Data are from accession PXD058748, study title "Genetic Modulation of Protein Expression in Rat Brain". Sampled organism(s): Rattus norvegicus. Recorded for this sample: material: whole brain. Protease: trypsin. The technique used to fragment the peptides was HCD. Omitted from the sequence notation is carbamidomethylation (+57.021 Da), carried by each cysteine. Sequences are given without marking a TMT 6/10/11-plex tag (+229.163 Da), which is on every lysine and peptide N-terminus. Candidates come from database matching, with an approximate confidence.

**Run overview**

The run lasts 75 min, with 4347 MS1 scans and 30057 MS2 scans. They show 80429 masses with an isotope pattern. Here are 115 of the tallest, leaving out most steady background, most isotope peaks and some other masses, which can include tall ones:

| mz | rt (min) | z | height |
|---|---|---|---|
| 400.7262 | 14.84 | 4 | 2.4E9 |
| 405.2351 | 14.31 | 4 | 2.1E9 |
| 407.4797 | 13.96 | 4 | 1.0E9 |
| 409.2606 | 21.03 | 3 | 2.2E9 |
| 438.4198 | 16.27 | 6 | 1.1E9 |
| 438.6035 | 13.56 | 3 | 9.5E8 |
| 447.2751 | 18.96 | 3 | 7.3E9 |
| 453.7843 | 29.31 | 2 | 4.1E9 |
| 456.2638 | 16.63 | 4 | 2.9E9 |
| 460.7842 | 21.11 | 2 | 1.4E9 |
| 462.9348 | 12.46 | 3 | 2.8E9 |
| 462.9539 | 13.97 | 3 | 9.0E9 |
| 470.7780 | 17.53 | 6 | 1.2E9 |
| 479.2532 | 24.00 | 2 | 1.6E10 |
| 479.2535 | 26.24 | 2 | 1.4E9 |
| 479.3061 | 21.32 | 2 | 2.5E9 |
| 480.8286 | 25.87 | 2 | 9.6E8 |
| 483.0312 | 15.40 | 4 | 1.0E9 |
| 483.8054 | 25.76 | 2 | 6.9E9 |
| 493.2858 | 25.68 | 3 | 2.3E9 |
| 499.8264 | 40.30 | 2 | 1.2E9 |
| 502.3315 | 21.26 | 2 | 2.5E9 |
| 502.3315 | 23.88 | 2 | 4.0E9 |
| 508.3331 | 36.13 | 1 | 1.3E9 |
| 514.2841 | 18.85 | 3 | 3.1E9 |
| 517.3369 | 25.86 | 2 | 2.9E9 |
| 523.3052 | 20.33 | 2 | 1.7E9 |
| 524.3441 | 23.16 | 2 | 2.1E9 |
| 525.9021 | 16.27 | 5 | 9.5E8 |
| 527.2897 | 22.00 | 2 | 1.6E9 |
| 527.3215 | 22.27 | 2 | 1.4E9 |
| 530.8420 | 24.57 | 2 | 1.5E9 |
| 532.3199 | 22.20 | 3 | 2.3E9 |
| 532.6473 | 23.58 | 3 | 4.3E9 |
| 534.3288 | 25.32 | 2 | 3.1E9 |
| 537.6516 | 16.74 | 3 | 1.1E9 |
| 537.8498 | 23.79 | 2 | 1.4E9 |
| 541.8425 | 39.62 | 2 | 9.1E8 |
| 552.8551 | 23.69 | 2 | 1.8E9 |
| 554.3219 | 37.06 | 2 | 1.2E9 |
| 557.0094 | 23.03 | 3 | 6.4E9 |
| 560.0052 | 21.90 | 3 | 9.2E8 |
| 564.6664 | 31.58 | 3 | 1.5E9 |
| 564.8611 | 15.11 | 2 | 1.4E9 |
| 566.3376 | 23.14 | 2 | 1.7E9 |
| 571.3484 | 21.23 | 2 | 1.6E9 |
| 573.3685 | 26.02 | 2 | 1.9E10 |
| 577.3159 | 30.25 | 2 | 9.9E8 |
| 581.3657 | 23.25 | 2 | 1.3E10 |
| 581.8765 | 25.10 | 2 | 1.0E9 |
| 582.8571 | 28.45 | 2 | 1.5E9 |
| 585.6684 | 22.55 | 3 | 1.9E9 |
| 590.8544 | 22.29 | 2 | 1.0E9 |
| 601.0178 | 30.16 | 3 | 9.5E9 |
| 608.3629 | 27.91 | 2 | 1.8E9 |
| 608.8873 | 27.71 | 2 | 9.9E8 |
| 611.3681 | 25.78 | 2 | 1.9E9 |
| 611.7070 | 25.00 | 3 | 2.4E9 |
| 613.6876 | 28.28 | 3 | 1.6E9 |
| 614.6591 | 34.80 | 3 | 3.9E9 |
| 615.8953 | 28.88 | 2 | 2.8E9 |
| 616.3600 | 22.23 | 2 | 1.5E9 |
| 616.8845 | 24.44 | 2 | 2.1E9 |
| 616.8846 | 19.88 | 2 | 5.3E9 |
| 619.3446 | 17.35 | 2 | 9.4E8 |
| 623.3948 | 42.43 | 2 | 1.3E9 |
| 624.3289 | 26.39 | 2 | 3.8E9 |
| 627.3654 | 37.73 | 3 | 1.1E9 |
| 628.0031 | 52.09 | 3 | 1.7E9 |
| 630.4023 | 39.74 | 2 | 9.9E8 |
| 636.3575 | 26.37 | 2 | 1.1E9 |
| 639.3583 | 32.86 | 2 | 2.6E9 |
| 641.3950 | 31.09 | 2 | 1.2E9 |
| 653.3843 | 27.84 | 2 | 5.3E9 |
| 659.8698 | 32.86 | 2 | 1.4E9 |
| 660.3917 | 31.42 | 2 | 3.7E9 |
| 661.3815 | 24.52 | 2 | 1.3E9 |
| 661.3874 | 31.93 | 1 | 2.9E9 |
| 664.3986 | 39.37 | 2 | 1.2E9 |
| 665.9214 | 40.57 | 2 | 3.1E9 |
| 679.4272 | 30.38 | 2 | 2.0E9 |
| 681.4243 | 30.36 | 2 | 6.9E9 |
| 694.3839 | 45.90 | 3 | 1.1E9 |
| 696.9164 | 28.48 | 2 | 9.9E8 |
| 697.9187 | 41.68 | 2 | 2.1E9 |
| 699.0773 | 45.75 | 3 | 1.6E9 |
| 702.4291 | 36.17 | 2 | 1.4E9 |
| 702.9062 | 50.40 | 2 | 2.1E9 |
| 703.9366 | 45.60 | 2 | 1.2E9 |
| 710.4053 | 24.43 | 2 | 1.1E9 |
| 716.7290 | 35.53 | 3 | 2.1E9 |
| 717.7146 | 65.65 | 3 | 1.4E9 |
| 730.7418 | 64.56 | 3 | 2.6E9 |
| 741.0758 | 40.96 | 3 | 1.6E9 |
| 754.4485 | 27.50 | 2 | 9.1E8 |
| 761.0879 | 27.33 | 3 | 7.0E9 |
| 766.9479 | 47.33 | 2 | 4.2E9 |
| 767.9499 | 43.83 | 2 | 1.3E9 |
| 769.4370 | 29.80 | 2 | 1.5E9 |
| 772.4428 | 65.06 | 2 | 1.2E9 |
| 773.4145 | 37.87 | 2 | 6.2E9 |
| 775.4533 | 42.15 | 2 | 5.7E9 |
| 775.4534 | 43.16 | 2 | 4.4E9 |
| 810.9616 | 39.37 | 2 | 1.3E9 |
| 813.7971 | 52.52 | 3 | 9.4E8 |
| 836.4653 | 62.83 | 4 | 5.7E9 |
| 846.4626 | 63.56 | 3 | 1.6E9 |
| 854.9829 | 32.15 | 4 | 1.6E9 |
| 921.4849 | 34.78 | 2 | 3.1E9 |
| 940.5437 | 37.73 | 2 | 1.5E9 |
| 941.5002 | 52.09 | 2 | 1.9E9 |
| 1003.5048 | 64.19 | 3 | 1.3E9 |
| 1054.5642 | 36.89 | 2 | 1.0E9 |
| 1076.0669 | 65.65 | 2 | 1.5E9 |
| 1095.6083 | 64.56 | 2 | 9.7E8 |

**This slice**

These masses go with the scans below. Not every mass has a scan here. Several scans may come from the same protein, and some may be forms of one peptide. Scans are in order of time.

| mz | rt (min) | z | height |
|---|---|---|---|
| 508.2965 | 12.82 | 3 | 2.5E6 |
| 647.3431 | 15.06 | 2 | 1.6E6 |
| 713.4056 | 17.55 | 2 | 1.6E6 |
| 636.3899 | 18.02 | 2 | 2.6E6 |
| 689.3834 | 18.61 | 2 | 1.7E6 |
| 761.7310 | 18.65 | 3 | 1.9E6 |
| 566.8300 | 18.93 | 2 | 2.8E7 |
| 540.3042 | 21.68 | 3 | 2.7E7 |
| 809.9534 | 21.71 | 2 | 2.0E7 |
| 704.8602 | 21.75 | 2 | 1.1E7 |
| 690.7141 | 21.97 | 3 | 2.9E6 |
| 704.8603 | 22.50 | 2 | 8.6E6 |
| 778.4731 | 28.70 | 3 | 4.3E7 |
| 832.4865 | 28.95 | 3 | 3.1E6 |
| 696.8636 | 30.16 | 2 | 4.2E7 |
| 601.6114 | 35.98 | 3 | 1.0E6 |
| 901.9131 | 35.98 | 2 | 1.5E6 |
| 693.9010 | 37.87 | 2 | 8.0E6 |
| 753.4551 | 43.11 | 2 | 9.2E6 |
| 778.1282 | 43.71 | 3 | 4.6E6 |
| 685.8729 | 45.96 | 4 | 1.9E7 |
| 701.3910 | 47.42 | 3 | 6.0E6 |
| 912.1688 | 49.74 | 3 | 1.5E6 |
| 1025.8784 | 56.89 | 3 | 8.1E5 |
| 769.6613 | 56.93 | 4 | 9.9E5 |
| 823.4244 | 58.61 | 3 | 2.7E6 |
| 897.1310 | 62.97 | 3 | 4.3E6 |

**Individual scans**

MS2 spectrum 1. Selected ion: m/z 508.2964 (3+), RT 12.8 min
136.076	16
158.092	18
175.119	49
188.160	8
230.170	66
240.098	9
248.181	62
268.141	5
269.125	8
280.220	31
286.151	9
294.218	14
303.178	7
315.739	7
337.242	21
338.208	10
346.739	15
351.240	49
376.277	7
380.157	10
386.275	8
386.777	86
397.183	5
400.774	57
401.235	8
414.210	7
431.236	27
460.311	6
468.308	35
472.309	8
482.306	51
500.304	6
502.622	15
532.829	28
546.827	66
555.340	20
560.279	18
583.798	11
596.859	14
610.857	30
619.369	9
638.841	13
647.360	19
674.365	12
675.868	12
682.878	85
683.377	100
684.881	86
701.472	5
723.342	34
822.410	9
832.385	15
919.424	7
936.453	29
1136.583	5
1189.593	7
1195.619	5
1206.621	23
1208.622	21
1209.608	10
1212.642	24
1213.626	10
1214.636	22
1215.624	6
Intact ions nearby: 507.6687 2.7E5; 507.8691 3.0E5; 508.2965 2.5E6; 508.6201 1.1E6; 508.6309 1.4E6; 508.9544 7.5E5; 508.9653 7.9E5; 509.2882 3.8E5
Candidate sequences:
1. KNVYEQQR: 0.99
Protein: Protein bassoon (Bsn, O88778)
Fragment assignments:
175.119 → y1
303.178 → y2
431.236 → y3
560.279 → y4
723.342 → y5
822.410 → y6
936.453 → y7
294.218 → b1^2+
701.472 → b2
351.240 → b2^2+
400.774 → b3^2+
482.306 → b4^2+
546.827 → b5^2+
610.857 → b6^2+
158.092 → y1-17
286.151 → y2-17
414.210 → y3-17
919.424 → y7-17
502.622 → prec-17^3+
136.076 → immonium Y
230.170 → whole tag

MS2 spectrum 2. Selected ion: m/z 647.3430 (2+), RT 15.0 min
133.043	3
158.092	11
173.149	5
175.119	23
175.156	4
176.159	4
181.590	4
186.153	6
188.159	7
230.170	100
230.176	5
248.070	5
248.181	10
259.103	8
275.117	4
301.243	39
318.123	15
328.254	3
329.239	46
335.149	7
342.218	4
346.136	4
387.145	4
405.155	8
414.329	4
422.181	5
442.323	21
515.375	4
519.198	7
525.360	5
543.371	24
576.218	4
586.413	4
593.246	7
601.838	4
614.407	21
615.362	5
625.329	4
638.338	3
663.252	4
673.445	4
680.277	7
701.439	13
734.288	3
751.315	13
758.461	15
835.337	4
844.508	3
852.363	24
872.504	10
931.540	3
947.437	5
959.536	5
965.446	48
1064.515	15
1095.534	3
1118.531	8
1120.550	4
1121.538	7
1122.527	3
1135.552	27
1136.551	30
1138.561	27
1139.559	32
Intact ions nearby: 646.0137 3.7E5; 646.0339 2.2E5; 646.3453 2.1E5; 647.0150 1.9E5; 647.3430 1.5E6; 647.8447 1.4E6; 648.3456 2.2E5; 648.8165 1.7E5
Candidate sequences:
1. VLTASGNSCR: 0.99
Protein: THO complex subunit 6 homolog (Thoc6, Q6AY87)
Fragment assignments:
175.119 → y1
335.149 → y2
422.181 → y3
593.246 → y5
680.277 → y6
751.315 → y7
852.363 → y8
965.446 → y9
329.239 → b1
442.323 → b2
543.371 → b3
614.407 → b4
701.439 → b5
758.461 → b6
872.504 → b7
959.536 → b8
158.092 → y1-17
318.123 → y2-17
405.155 → y3-17
519.198 → y4-17
576.218 → y5-17
663.252 → y6-17
734.288 → y7-17
835.337 → y8-17
947.437 → y9-18
525.360 → b3-18
301.243 → a1
414.329 → a2
515.375 → a3
586.413 → a4
673.445 → a5
844.508 → a7
931.540 → a8
638.338 → prec-18^2+
248.070 → internal-SC
259.103 → internal-SGN
346.136 → internal-SGNS
133.043 → immonium C(cam)
230.170 → whole tag

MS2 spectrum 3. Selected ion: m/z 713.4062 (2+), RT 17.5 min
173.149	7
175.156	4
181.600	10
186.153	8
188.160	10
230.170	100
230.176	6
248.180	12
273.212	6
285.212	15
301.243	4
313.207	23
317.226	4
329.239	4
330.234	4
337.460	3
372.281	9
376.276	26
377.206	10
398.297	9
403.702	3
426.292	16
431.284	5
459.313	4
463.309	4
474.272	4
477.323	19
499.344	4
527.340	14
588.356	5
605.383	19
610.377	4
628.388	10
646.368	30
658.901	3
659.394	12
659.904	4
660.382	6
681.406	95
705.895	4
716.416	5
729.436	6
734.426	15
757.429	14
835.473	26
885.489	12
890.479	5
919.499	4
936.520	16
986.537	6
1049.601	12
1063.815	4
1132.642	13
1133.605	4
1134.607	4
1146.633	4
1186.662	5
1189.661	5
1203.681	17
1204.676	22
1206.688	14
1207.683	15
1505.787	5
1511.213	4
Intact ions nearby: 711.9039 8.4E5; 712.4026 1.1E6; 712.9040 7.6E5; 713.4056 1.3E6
Candidate sequences:
1. M[Oxidation]LTTEQTK: 0.99
Protein: Dystonin (Dst, A0A8I5ZQD4)
Fragment assignments:
376.276 → y1
477.323 → y2
605.383 → y3
734.426 → y4
835.473 → y5
936.520 → y6
1049.601 → y7
377.206 → b1
459.313 → y2-18
588.356 → y3-17
716.416 → y4-18
919.499 → y6-17
426.292 → b2-64
527.340 → b3-64
628.388 → b4-64
757.429 → b5-64
885.489 → b6-64
986.537 → b7-64
681.406 → prec-64^2+
230.170 → whole tag

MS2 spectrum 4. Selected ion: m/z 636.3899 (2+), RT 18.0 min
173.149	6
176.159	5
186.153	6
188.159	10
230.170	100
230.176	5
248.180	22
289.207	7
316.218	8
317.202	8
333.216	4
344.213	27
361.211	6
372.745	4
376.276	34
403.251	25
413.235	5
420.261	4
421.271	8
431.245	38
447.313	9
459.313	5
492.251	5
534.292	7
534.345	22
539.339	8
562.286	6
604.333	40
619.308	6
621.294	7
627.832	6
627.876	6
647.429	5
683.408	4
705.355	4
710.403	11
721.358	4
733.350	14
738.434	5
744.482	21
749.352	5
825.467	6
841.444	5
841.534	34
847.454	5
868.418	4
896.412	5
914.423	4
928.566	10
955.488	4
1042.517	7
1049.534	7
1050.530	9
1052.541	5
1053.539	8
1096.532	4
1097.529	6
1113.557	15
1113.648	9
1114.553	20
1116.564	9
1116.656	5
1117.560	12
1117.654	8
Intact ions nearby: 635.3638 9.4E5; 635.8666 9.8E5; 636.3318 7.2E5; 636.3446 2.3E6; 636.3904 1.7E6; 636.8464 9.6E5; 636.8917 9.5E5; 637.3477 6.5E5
Candidate sequences:
1. NSPPISAK: 0.99
Protein: Dystonin (Dst, A0A8I5ZQD4)
Fragment assignments:
376.276 → y1
447.313 → y2
534.345 → y3
647.429 → y4
744.482 → y5
372.745 → y5^2+
841.534 → y6
421.271 → y6^2+
928.566 → y7
344.213 → b1
431.245 → b2
738.434 → b5
825.467 → b6
413.235 → b2-18
316.218 → a1
403.251 → a2
627.876 → prec-17^2+
230.170 → whole tag

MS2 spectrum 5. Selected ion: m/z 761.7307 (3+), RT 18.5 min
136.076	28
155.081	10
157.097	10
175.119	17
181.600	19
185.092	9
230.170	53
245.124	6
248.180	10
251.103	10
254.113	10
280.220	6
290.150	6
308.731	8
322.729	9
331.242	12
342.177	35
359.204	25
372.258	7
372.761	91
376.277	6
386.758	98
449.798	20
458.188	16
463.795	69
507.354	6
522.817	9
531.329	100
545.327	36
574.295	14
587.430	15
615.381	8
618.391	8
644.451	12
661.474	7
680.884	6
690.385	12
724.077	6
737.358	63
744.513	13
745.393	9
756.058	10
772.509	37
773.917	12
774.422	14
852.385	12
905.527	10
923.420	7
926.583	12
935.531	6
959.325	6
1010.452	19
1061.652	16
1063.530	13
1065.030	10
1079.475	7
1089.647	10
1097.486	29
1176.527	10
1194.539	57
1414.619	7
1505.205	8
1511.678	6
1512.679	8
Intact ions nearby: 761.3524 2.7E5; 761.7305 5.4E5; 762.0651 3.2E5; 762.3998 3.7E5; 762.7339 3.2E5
Candidate sequences:
1. KGQPGYPSSADYSQPSR: 0.99
Protein: Protein bassoon (Bsn, O88778)
Fragment assignments:
175.119 → y1
359.204 → y3
574.295 → y5
737.358 → y6
852.385 → y7
923.420 → y8
1010.452 → y9
1097.486 → y10
1194.539 → y11
1414.619 → y13
1511.678 → y14
587.430 → b1
644.451 → b2
322.729 → b2^2+
772.509 → b3
386.758 → b3^2+
926.583 → b5
463.795 → b5^2+
1089.647 → b6
545.327 → b6^2+
680.884 → b9^2+
773.917 → b11^2+
245.124 → y2-17
342.177 → y3-17
1079.475 → y10-18
1176.527 → y11-18
744.513 → a3
1061.652 → a6
756.058 → prec-17^3+
155.081 → internal-PG
157.097 → internal-PS-28
185.092 → internal-PS
251.103 → internal-YS
458.188 → internal-PSSAD
136.076 → immonium Y
230.170 → whole tag
774.422 → b11^2+ M+1
1512.679 → y14 M+1

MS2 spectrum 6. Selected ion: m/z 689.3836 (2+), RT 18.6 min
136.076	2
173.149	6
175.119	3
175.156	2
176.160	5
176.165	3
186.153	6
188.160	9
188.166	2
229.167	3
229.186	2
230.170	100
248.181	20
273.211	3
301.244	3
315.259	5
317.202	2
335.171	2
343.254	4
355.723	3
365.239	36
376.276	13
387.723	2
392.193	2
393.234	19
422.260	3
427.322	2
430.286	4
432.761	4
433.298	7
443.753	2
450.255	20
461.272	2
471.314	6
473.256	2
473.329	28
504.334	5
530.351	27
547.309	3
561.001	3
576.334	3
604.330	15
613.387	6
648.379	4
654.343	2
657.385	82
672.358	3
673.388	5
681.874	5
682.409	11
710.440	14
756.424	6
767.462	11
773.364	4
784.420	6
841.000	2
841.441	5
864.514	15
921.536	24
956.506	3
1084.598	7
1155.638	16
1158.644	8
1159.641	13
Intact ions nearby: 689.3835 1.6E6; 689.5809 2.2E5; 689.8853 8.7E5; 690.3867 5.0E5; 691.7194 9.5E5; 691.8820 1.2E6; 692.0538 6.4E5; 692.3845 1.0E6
Candidate sequences:
1. YGPGPM[Oxidation]GPK: 0.99
Protein: Protein bassoon (Bsn, O88778)
Fragment assignments:
376.276 → y1
473.329 → y2
530.351 → y3
387.723 → y5^2+
393.234 → b1
450.255 → b2
547.309 → b3
604.330 → b4
613.387 → y4-64
710.440 → y5-64
355.723 → y5-64^2+
767.462 → y6-64
864.514 → y7-64
921.536 → y8-64
784.420 → b6-64
841.441 → b7-64
365.239 → a1
422.260 → a2
576.334 → a4
657.385 → prec-64^2+
136.076 → immonium Y
230.170 → whole tag

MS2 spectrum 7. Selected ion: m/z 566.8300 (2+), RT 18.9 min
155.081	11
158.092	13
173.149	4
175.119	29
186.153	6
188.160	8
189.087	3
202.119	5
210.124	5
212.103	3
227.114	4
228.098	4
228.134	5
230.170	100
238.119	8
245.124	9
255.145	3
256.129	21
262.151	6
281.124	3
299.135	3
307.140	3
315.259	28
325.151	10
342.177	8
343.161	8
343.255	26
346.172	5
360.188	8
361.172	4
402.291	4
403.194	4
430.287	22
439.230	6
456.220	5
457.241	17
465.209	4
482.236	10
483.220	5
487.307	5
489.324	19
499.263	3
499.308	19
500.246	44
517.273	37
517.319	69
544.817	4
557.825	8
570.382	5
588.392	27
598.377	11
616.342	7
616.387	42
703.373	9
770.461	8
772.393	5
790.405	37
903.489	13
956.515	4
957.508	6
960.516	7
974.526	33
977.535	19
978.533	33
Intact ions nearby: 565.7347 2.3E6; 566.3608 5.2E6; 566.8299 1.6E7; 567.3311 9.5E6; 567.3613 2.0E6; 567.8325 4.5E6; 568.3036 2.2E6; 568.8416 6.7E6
Candidate sequences:
1. ISSVPGTSR: 0.99
Protein: Protein bassoon (Bsn, O88778)
Fragment assignments:
175.119 → y1
262.151 → y2
517.273 → y5
616.342 → y6
703.373 → y7
790.405 → y8
343.255 → b1
430.287 → b2
517.319 → b3
616.387 → b4
770.461 → b6
158.092 → y1-17
245.124 → y2-17
346.172 → y3-17
403.194 → y4-17
499.263 → y5-18
500.246 → y5-17
772.393 → y8-18
499.308 → b3-18
598.377 → b4-18
315.259 → a1
402.291 → a2
489.324 → a3
588.392 → a4
557.825 → prec-18^2+
155.081 → internal-PG
189.087 → internal-TS
238.119 → internal-PGT-18
256.129 → internal-PGT
343.161 → internal-PGTS
230.170 → whole tag

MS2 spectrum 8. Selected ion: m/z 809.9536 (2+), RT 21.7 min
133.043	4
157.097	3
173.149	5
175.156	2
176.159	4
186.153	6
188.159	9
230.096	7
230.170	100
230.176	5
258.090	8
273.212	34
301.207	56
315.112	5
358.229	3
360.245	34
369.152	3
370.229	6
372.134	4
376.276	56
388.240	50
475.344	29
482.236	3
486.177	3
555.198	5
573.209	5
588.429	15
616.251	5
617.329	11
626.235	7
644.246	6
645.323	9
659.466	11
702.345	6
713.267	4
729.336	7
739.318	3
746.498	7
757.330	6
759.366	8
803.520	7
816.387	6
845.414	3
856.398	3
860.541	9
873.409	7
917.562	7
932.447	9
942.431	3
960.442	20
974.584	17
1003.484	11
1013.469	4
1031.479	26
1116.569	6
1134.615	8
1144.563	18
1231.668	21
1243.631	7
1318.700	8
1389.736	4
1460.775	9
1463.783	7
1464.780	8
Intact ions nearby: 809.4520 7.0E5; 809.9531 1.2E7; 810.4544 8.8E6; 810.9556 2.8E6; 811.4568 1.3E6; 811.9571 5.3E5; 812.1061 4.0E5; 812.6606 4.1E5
Candidate sequences:
1. ASPCGGGGSALVK: 0.99
Protein: Calcium/calmodulin-dependent protein kinase kinase 2 (Camkk2, O88831)
Fragment assignments:
376.276 → y1
475.344 → y2
588.429 → y3
659.466 → y4
746.498 → y5
803.520 → y6
860.541 → y7
917.562 → y8
974.584 → y9
1134.615 → y10
1231.668 → y11
1318.700 → y12
301.207 → b1
388.240 → b2
645.323 → b4
702.345 → b5
759.366 → b6
816.387 → b7
873.409 → b8
960.442 → b9
1031.479 → b10
1144.563 → b11
1243.631 → b12
370.229 → b2-18
942.431 → b9-18
1013.469 → b10-18
273.212 → a1
360.245 → a2
617.329 → a4
845.414 → a8
932.447 → a9
1003.484 → a10
1116.569 → a11
230.096 → internal-PC-28
258.090 → internal-PC
315.112 → internal-PCG
372.134 → internal-PCGG
486.177 → internal-PCGGGG
133.043 → immonium C(cam)
230.170 → whole tag

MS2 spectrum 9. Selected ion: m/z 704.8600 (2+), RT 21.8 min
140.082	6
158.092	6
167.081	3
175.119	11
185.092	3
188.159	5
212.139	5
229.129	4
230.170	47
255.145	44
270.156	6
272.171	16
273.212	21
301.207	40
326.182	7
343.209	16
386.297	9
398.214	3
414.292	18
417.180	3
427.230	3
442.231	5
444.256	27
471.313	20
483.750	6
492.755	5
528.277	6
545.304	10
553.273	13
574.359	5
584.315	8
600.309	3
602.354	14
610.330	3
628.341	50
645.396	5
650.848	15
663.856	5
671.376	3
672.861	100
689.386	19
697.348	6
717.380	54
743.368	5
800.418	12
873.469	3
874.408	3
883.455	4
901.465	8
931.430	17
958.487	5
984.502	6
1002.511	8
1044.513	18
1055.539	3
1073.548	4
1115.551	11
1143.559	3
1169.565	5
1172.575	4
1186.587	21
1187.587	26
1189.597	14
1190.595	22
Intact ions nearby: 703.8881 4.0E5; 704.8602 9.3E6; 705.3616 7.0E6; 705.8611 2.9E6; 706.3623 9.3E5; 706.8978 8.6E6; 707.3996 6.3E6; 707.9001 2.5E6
Candidate sequences:
1. ALGMDM[Oxidation]TTAPR: 0.99
Protein: Protein bassoon (Bsn, O88778)
Fragment assignments:
175.119 → y1
272.171 → y2
343.209 → y3
444.256 → y4
545.304 → y5
301.207 → b1
414.292 → b2
471.313 → b3
602.354 → b4
717.380 → b5
158.092 → y1-17
255.145 → y2-17
326.182 → y3-17
427.230 → y4-17
528.277 → y5-17
628.341 → y6-64
743.368 → y7-64
874.408 → y8-64
931.430 → y9-64
1044.513 → y10-64
800.418 → b6-64
901.465 → b7-64
1002.511 → b8-64
1073.548 → b9-64
273.212 → a1
386.297 → a2
574.359 → a4
689.386 → a5
672.861 → prec-64^2+
417.180 → internal-LGMD
230.170 → whole tag

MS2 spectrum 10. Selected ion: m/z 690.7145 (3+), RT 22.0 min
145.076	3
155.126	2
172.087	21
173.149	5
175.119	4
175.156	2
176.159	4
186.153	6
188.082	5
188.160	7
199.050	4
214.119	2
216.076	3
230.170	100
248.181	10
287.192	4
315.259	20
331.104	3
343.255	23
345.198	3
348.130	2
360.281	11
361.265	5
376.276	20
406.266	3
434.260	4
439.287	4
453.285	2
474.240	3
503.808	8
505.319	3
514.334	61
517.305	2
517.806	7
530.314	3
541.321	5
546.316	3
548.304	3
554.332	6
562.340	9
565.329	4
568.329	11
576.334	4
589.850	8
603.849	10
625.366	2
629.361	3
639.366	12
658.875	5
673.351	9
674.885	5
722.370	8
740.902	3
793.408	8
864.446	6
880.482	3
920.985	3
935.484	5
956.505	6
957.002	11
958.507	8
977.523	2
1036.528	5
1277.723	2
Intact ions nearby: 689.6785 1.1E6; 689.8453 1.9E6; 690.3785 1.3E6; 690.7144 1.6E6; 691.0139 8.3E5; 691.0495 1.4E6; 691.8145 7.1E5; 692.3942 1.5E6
Candidate sequences:
1. GFNKETAAACGEK: 0.99
Protein: Translin (Tsn, E9PT79)
Fragment assignments:
376.276 → y1
505.319 → y2
562.340 → y3
722.370 → y4
793.408 → y5
864.446 → y6
935.484 → y7
1036.528 → y8
287.192 → b1
434.260 → b2
548.304 → b3
453.285 → b4^2+
517.806 → b5^2+
568.329 → b6^2+
603.849 → b7^2+
1277.723 → b8
639.366 → b8^2+
674.885 → b9^2+
406.266 → a2
214.119 → internal-AAA
230.170 → whole tag

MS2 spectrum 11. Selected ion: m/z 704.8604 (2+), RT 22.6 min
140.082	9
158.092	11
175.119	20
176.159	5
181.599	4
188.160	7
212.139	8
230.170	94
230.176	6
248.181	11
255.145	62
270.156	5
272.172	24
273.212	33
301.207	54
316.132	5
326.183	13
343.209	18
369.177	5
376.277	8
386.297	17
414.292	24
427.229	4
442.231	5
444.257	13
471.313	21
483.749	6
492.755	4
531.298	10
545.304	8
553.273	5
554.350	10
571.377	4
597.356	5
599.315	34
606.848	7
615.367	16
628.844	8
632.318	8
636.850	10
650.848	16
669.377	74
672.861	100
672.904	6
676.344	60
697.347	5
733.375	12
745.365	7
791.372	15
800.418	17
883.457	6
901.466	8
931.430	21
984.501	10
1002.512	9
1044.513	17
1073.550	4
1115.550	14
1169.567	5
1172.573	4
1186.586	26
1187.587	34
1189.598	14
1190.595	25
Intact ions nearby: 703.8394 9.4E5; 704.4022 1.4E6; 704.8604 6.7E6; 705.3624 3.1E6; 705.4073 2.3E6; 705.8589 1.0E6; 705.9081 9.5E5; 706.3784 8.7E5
Same precursor as scan 9. A modification may sit on another residue here, which would move the fragments between the two sites. The peaks in common include scan 9's b1, b2, b3, y1, y2, y3, y4 and y5.
Candidate sequences:
1. ALGM[Oxidation]DMTTAPR: 0.99
Protein: Protein bassoon (Bsn, O88778)
Fragment assignments:
175.119 → y1
272.172 → y2
343.209 → y3
444.257 → y4
545.304 → y5
676.344 → y6
791.372 → y7
301.207 → b1
414.292 → b2
471.313 → b3
733.375 → b5
158.092 → y1-17
255.145 → y2-17
326.183 → y3-17
427.229 → y4-17
931.430 → y9-64
1044.513 → y10-64
554.350 → b4-64
669.377 → b5-64
800.418 → b6-64
901.466 → b7-64
1002.512 → b8-64
1073.550 → b9-64
273.212 → a1
386.297 → a2
672.861 → prec-64^2+
230.170 → whole tag

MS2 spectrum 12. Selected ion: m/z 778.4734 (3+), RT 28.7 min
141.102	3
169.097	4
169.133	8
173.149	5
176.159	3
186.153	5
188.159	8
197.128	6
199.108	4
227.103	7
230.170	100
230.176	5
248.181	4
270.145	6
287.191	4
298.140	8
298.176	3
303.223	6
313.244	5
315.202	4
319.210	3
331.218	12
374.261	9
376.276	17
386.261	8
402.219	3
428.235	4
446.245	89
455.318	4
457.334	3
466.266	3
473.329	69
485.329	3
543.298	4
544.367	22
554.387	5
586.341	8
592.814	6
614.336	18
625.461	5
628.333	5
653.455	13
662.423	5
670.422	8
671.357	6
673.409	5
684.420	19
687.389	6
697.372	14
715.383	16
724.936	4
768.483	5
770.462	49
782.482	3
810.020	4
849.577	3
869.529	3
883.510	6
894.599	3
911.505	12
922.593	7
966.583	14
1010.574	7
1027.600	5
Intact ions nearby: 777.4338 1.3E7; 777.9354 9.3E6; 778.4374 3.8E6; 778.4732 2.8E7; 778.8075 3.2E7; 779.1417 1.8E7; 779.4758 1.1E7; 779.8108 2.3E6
Candidate sequences:
1. TDPATPVVKPVPEAPK: 0.99
Protein: Protein bassoon (Bsn, O88778)
Fragment assignments:
376.276 → y1
473.329 → y2
544.367 → y3
673.409 → y4
770.462 → y5
869.529 → y6
966.583 → y7
662.423 → y8^2+
810.020 → y11^2+
331.218 → b1
446.245 → b2
543.298 → b3
614.336 → b4
715.383 → b5
911.505 → b7
1010.574 → b8
684.420 → b9^2+
782.482 → b11^2+
455.318 → y2-18
428.235 → b2-18
697.372 → b5-18
303.223 → a1
586.341 → a4
687.389 → a5
883.510 → a7
141.102 → internal-PA-28
169.097 → internal-PA
169.133 → internal-PV-28
197.128 → internal-PV
199.108 → internal-TP
227.103 → internal-PE
270.145 → internal-PAT
298.140 → internal-PEA
298.176 → internal-TPV
457.334 → internal-VK
466.266 → internal-PATPV
554.387 → internal-VKP
653.455 → internal-PVVK
849.577 → internal-PVVKPV
230.170 → whole tag

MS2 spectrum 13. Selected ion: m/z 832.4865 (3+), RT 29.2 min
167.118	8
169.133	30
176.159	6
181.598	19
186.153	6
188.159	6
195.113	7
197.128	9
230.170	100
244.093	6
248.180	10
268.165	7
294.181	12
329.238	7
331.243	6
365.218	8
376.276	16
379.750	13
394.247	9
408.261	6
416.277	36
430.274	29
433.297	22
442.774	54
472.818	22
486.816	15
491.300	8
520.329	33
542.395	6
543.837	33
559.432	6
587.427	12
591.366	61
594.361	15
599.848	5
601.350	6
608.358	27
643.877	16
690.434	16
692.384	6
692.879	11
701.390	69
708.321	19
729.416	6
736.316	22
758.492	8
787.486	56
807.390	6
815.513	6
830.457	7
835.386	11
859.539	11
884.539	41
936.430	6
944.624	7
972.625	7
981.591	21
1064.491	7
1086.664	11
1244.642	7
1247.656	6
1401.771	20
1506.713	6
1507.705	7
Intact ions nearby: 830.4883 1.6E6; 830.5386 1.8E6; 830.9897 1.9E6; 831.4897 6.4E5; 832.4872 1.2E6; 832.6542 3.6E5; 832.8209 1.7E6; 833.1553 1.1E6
Candidate sequences:
1. KGNTINEADIPPPVASGK: 0.99
Protein: Coiled-coil and C2 domain-containing protein 1A (Cc2d1a, Q66HA5)
Fragment assignments:
376.276 → y1
433.297 → y2
520.329 → y3
591.366 → y4
690.434 → y5
787.486 → y6
394.247 → y6^2+
884.539 → y7
442.774 → y7^2+
981.591 → y8
491.300 → y8^2+
587.427 → b1
758.492 → b3
379.750 → b3^2+
859.539 → b4
430.274 → b4^2+
972.625 → b5
486.816 → b5^2+
1086.664 → b6
543.837 → b6^2+
608.358 → b7^2+
643.877 → b8^2+
1401.771 → b9
701.390 → b9^2+
599.848 → b7-17^2+
692.384 → b9-18^2+
692.879 → b9-17^2+
559.432 → a1
944.624 → a5
167.118 → internal-PP-28
169.133 → internal-PV-28
195.113 → internal-PP
197.128 → internal-PV
244.093 → internal-NE
268.165 → internal-PVA
294.181 → internal-PPV
365.218 → internal-PPVA
230.170 → whole tag

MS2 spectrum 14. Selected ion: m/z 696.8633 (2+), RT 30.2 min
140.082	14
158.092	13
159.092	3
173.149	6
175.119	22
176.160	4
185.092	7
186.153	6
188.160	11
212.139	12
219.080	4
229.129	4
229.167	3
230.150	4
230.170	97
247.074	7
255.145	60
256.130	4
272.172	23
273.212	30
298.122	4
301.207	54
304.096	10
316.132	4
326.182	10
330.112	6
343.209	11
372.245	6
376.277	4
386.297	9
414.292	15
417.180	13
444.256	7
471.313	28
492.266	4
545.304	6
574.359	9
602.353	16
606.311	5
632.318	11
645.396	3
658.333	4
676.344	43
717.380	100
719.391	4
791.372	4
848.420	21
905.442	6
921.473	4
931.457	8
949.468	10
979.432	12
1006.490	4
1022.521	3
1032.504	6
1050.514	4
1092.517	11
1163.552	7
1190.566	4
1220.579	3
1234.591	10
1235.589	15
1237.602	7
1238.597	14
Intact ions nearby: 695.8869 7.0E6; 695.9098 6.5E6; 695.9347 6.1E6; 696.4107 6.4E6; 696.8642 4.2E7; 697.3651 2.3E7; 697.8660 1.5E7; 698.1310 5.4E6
Compared with scan 9, the neutral mass is about 15.99 Da lighter. Shared peaks include that scan's b3, b4, b5, y1, y2, y3, y4 and y5.
Candidate sequences:
1. ALGMDMTTAPR: 0.99
Protein: Protein bassoon (Bsn, O88778)
Fragment assignments:
175.119 → y1
272.172 → y2
343.209 → y3
444.256 → y4
545.304 → y5
676.344 → y6
791.372 → y7
979.432 → y9
1092.517 → y10
301.207 → b1
414.292 → b2
471.313 → b3
602.353 → b4
717.380 → b5
848.420 → b6
949.468 → b7
1050.514 → b8
158.092 → y1-17
255.145 → y2-17
326.182 → y3-17
658.333 → y6-18
931.457 → b7-18
1032.504 → b8-18
273.212 → a1
386.297 → a2
574.359 → a4
921.473 → a7
1022.521 → a8
219.080 → internal-MD-28
247.074 → internal-MD
304.096 → internal-GMD
417.180 → internal-LGMD
230.170 → whole tag

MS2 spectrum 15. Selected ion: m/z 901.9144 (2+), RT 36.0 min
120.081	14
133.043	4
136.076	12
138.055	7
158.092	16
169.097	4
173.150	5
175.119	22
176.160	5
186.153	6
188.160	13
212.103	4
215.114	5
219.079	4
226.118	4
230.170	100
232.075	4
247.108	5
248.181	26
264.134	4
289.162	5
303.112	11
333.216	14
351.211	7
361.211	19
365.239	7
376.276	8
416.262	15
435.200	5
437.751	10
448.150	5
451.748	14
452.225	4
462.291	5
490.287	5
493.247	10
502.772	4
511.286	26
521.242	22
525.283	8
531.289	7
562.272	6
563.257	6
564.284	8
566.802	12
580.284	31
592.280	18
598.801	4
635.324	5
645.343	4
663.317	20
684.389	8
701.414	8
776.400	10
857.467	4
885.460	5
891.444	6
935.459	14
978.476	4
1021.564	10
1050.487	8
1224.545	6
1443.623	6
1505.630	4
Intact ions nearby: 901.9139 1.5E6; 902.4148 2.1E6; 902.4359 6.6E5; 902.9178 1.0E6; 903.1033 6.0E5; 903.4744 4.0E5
Candidate sequences:
1. MCAALNSMDQYGGR: 0.99
Protein: Protein bassoon (Bsn, O88778)
Fragment assignments:
175.119 → y1
289.162 → y3
452.225 → y4
580.284 → y5
361.211 → b1
521.242 → b2
592.280 → b3
663.317 → b4
776.400 → b5
158.092 → y1-17
215.114 → y2-17
435.200 → y4-17
563.257 → y5-17
333.216 → a1
493.247 → a2
564.284 → a3
635.324 → a4
303.112 → internal-CAA
448.150 → internal-NSMD
133.043 → immonium C(cam)
136.076 → immonium Y
230.170 → whole tag

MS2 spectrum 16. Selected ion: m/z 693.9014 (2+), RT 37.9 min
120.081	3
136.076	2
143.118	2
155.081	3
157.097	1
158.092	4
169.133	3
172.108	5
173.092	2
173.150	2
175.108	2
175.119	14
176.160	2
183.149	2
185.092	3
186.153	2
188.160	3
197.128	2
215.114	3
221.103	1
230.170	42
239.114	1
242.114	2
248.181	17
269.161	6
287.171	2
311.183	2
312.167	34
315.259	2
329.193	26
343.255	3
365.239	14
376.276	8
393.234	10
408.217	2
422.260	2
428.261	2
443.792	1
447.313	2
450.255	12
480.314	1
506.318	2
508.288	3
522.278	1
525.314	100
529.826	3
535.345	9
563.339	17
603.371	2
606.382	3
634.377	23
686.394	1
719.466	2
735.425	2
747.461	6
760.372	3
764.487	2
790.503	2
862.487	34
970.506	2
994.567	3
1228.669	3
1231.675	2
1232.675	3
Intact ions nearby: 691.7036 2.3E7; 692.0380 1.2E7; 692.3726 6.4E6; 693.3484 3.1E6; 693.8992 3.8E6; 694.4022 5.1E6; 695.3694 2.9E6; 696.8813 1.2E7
Candidate sequences:
1. YGLALDPVPGR: 0.99
Protein: Protein bassoon (Bsn, O88778)
Fragment assignments:
175.119 → y1
329.193 → y3
428.261 → y4
525.314 → y5
994.567 → y10
393.234 → b1
450.255 → b2
563.339 → b3
634.377 → b4
747.461 → b5
862.487 → b6
158.092 → y1-17
215.114 → y2-17
311.183 → y3-18
312.167 → y3-17
508.288 → y5-17
365.239 → a1
422.260 → a2
535.345 → a3
606.382 → a4
719.466 → a5
155.081 → internal-PG
169.133 → internal-PV-28
197.128 → internal-PV
136.076 → immonium Y
230.170 → whole tag

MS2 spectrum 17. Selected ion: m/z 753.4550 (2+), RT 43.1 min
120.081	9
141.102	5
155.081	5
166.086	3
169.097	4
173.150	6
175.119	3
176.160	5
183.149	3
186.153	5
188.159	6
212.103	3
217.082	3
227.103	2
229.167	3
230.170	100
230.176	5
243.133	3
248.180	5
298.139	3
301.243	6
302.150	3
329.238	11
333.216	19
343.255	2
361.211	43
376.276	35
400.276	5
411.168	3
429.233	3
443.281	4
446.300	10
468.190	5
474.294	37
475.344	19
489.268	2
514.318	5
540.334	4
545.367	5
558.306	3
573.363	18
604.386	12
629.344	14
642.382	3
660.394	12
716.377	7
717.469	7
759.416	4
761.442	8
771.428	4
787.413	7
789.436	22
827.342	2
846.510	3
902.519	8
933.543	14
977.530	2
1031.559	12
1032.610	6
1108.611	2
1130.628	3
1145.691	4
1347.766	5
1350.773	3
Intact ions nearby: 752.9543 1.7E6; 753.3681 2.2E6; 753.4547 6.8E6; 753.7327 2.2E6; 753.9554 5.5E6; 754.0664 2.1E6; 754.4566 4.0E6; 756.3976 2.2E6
Candidate sequences:
1. MLVSEIEVK: 0.99
Protein: Dystonin (Dst, A0A8I5ZQD4)
Fragment assignments:
376.276 → y1
475.344 → y2
604.386 → y3
717.469 → y4
846.510 → y5
933.543 → y6
1032.610 → y7
1145.691 → y8
361.211 → b1
474.294 → b2
573.363 → b3
660.394 → b4
789.436 → b5
902.519 → b6
1031.559 → b7
1130.628 → b8
642.382 → b4-18
771.428 → b5-18
333.216 → a1
446.300 → a2
545.367 → a3
761.442 → a5
217.082 → internal-SE
243.133 → internal-EI
429.233 → internal-LVSE
230.170 → whole tag

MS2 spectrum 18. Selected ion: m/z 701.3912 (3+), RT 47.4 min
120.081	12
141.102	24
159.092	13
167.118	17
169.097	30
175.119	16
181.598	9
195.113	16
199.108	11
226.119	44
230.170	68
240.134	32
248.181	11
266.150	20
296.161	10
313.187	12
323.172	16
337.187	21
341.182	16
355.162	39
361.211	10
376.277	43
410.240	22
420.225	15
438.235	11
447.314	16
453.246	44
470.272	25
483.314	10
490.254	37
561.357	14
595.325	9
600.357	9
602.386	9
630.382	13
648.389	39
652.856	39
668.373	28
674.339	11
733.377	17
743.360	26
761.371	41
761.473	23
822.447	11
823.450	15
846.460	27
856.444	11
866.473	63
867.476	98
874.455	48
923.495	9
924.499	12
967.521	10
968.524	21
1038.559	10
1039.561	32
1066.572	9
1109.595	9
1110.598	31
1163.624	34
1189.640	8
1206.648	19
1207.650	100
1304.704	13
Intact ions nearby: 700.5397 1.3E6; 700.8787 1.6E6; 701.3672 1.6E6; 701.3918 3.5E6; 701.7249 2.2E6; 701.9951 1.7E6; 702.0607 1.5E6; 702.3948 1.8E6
Candidate sequences:
1. MEPSSLPQEIISNAK: 0.99
Protein: Voltage-dependent R-type calcium channel subunit alpha-1E (Cacna1e, Q07652)
Fragment assignments:
376.277 → y1
447.314 → y2
561.357 → y3
648.389 → y4
761.473 → y5
361.211 → b1
490.254 → b2
674.339 → b4
761.371 → b5
874.455 → b6
630.382 → y4-18
743.360 → b5-18
856.444 → b6-18
733.377 → a5
846.460 → a6
355.162 → internal-PQE
230.170 → whole tag

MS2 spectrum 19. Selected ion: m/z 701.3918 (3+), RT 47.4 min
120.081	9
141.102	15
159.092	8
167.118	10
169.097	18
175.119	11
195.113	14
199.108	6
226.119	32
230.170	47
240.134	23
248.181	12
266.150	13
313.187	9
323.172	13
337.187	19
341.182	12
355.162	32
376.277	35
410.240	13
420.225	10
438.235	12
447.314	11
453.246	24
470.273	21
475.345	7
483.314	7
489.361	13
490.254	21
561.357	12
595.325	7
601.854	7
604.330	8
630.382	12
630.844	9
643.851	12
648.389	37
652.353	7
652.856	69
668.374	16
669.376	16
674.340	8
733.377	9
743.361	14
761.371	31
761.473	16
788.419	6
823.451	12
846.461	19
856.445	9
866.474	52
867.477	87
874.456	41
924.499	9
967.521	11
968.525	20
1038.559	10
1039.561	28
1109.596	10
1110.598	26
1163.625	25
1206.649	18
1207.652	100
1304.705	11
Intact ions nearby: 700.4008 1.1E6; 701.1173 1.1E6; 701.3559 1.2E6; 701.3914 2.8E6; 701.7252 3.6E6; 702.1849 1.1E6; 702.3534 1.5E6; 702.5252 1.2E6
The same precursor as scan 18 and at about the same time. Shared peaks include scan 18's b4, b5, b6, y1, y2, y3, y4 and y5.
Candidate sequences:
1. MEPSSLPQEIISNAK: 0.99
Protein: Voltage-dependent R-type calcium channel subunit alpha-1E (Cacna1e, Q07652)
Fragment assignments:
376.277 → y1
447.314 → y2
561.357 → y3
648.389 → y4
761.473 → y5
490.254 → b2
674.340 → b4
761.371 → b5
874.456 → b6
630.382 → y4-18
743.361 → b5-18
856.445 → b6-18
733.377 → a5
846.461 → a6
230.170 → whole tag

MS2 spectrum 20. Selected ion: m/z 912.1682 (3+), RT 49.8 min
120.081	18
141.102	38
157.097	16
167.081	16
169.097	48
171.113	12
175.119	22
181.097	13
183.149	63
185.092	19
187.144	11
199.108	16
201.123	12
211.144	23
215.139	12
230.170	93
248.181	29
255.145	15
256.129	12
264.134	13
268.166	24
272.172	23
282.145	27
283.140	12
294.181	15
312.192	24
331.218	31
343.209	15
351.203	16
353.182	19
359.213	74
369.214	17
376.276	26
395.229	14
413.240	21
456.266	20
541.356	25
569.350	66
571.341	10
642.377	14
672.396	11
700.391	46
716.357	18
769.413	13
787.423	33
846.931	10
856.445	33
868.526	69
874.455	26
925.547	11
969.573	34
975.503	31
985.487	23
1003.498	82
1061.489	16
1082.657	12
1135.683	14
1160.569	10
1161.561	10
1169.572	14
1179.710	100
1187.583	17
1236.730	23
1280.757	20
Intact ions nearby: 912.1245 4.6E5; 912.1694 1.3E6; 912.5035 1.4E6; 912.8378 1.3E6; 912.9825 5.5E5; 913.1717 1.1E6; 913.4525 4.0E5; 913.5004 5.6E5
Candidate sequences:
1. EPIMSSEPSPAVTPITPTTLIAPR: 0.99
Protein: Sorting nexin-2 (Snx2, F7ENB2)
Fragment assignments:
175.119 → y1
272.172 → y2
343.209 → y3
868.526 → y8
969.573 → y9
1082.657 → y10
1179.710 → y11
1280.757 → y12
359.213 → b1
456.266 → b2
569.350 → b3
700.391 → b4
787.423 → b5
874.455 → b6
1003.498 → b7
1187.583 → b9
255.145 → y2-17
769.413 → b5-18
856.445 → b6-18
985.487 → b7-18
1169.572 → b9-18
331.218 → a1
541.356 → a3
672.396 → a4
975.503 → a7
141.102 → internal-PA-28
157.097 → internal-PS-28
167.081 → internal-PS-18
169.097 → internal-PA
171.113 → internal-AV
181.097 → internal-TP-18
183.149 → internal-PI-28
185.092 → internal-PS
187.144 → internal-IT-28
199.108 → internal-TP
201.123 → internal-VT
211.144 → internal-PI
215.139 → internal-IT
256.129 → internal-SPA
264.134 → internal-PSP-18
268.166 → internal-PAV
282.145 → internal-PSP
294.181 → internal-TPI-18
312.192 → internal-TPI
353.182 → internal-PSPA
369.214 → internal-PAVT
413.240 → internal-TPIT
230.170 → whole tag

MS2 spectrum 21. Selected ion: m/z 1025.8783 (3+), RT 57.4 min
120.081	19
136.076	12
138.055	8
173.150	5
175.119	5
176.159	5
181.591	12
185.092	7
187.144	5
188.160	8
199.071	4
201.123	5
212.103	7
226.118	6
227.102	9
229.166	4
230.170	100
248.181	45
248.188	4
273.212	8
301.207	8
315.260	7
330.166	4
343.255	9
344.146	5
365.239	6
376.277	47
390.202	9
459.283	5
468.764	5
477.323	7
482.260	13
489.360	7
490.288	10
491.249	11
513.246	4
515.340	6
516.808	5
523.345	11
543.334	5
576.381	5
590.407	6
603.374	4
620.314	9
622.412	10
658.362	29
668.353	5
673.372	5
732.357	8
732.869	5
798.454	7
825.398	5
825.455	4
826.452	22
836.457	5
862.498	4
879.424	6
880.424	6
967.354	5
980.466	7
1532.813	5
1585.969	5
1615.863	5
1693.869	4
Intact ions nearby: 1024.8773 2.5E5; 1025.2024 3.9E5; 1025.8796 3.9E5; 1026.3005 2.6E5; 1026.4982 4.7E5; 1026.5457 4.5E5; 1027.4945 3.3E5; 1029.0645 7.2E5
Candidate sequences:
1. ALEDPAHFEVWSQNTGEVVFLTK: 0.90
Protein: Probable proline--tRNA ligase, mitochondrial (Pars2, Q5M7W7)
Fragment assignments:
376.277 → y1
477.323 → y2
590.407 → y3
301.207 → b1
543.334 → b3
658.362 → b4
826.452 → b6
482.260 → b7^2+
620.314 → b9^2+
273.212 → a1
515.340 → a3
798.454 → a6
513.246 → internal-HFEV
120.081 → immonium F
230.170 → whole tag

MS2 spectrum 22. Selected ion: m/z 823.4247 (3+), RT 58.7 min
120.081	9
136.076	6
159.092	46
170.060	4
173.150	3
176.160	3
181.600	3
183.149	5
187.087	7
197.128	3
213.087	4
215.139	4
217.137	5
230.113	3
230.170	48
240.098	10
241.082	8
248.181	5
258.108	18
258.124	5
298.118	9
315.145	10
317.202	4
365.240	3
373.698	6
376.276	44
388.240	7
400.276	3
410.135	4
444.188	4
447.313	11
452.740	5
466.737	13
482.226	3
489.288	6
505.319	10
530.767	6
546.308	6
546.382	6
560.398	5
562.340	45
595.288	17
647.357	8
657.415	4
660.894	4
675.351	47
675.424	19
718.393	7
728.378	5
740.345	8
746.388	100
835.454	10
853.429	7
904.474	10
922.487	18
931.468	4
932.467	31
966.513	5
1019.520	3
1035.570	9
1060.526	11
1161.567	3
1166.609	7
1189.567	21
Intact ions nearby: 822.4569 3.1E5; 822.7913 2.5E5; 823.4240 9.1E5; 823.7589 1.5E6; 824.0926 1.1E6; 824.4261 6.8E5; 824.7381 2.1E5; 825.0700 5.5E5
Candidate sequences:
1. SATGEAWQEIMLSCLGEK: 0.99
Protein: Voltage-dependent R-type calcium channel subunit alpha-1E (Cacna1e, Q07652)
Fragment assignments:
376.276 → y1
505.319 → y2
562.340 → y3
675.424 → y4
835.454 → y5
922.487 → y6
1035.570 → y7
1166.609 → y8
317.202 → b1
388.240 → b2
489.288 → b3
546.308 → b4
675.351 → b5
746.388 → b6
932.467 → b7
1060.526 → b8
1189.567 → b9
657.415 → y4-18
904.474 → y6-18
452.740 → y6-18^2+
853.429 → y12-17^2+
728.378 → b6-18
647.357 → a5
718.393 → a6
1161.567 → a9
230.113 → internal-ATG
240.098 → internal-QE-18
258.108 → internal-QE
258.124 → internal-AW
315.145 → internal-WQ
444.188 → internal-WQE
159.092 → immonium W
230.170 → whole tag

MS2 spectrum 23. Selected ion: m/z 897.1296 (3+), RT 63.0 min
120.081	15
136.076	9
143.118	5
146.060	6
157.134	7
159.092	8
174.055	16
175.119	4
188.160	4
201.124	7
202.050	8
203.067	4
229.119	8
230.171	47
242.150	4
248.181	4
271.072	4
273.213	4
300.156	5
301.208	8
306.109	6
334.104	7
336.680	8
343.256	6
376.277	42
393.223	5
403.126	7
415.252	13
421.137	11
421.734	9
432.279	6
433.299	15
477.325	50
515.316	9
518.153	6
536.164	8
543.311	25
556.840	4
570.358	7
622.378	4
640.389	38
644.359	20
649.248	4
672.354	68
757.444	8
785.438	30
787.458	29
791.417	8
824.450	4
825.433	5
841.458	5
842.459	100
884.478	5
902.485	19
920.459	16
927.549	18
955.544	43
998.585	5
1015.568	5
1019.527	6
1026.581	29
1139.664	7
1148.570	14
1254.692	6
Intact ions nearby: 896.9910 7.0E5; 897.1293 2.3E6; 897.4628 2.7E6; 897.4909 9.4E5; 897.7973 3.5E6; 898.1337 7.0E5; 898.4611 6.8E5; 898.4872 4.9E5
Candidate sequences:
1. IFGEDEVELMNWLNEAHGK: 0.99
Protein: Dystonin (Dst, A0A8I5ZQD4)
Fragment assignments:
376.277 → y1
433.299 → y2
570.358 → y3
884.478 → y6
343.256 → b1
791.417 → b5
920.459 → b6
1019.527 → b7
1148.570 → b8
120.081 → immonium F
159.092 → immonium W
230.171 → whole tag

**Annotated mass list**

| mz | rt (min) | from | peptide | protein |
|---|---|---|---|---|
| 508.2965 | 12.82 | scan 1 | KNVYEQQR | Bsn |
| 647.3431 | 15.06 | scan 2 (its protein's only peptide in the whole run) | VLTASGNSCR | Thoc6 (rests on one peptide) |
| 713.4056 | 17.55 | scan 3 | M[Oxidation]LTTEQTK | Dst |
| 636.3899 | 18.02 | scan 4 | NSPPISAK | Dst |
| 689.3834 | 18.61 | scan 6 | YGPGPM[Oxidation]GPK | Bsn |
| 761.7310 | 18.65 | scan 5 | KGQPGYPSSADYSQPSR | Bsn |
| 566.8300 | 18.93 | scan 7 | ISSVPGTSR | Bsn |
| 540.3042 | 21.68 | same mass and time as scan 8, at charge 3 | ASPCGGGGSALVK | Camkk2 |
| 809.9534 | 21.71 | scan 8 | ASPCGGGGSALVK | Camkk2 |
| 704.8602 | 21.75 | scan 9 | ALGMDM[Oxidation]TTAPR | Bsn |
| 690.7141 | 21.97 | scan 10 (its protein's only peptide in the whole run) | GFNKETAAACGEK | Tsn (rests on one peptide) |
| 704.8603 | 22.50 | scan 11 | ALGM[Oxidation]DMTTAPR | Bsn |
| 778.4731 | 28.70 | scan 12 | TDPATPVVKPVPEAPK | Bsn |
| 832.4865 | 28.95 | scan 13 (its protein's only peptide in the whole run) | KGNTINEADIPPPVASGK | Cc2d1a (rests on one peptide) |
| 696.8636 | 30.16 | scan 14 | ALGMDMTTAPR | Bsn |
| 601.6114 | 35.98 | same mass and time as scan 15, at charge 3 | MCAALNSMDQYGGR | Bsn |
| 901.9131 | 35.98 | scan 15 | MCAALNSMDQYGGR | Bsn |
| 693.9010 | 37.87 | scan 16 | YGLALDPVPGR | Bsn |
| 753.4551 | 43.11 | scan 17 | MLVSEIEVK | Dst |
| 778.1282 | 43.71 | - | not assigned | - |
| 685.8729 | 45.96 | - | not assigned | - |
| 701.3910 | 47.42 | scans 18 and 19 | MEPSSLPQEIISNAK | Cacna1e |
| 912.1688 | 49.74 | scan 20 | EPIMSSEPSPAVTPITPTTLIAPR | Snx2 |
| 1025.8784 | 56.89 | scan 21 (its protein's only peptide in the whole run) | ALEDPAHFEVWSQNTGEVVFLTK | Pars2 (rests on one peptide) |
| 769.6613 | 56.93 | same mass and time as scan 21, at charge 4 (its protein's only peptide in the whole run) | ALEDPAHFEVWSQNTGEVVFLTK | Pars2 (rests on one peptide) |
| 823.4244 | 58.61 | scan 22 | SATGEAWQEIMLSCLGEK | Cacna1e |
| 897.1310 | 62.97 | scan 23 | IFGEDEVELMNWLNEAHGK | Dst |

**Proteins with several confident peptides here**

- Scans 1, 5, 6, 7, 9, 11, 12, 14, 15 and 16: 8 peptides of Protein bassoon (Bsn, O88778). These scans cover residues 222-232, 639-654, 1636-1644, 1687-1697, 2094-2107, 3329-3337, 3409-3416 and 3689-3705 of its 3938 residues.
- Scans 3, 4, 17 and 23: 4 peptides of Dystonin (Dst, A0A8I5ZQD4). These scans cover residues 667-674, 1513-1521, 4964-4971 and 5707-5725 of its 7701 residues.
- Scans 18, 19 and 22: 2 peptides of Voltage-dependent R-type calcium channel subunit alpha-1E (Cacna1e, Q07652). These scans cover residues 1611-1628 and 1854-1868 of its 2222 residues.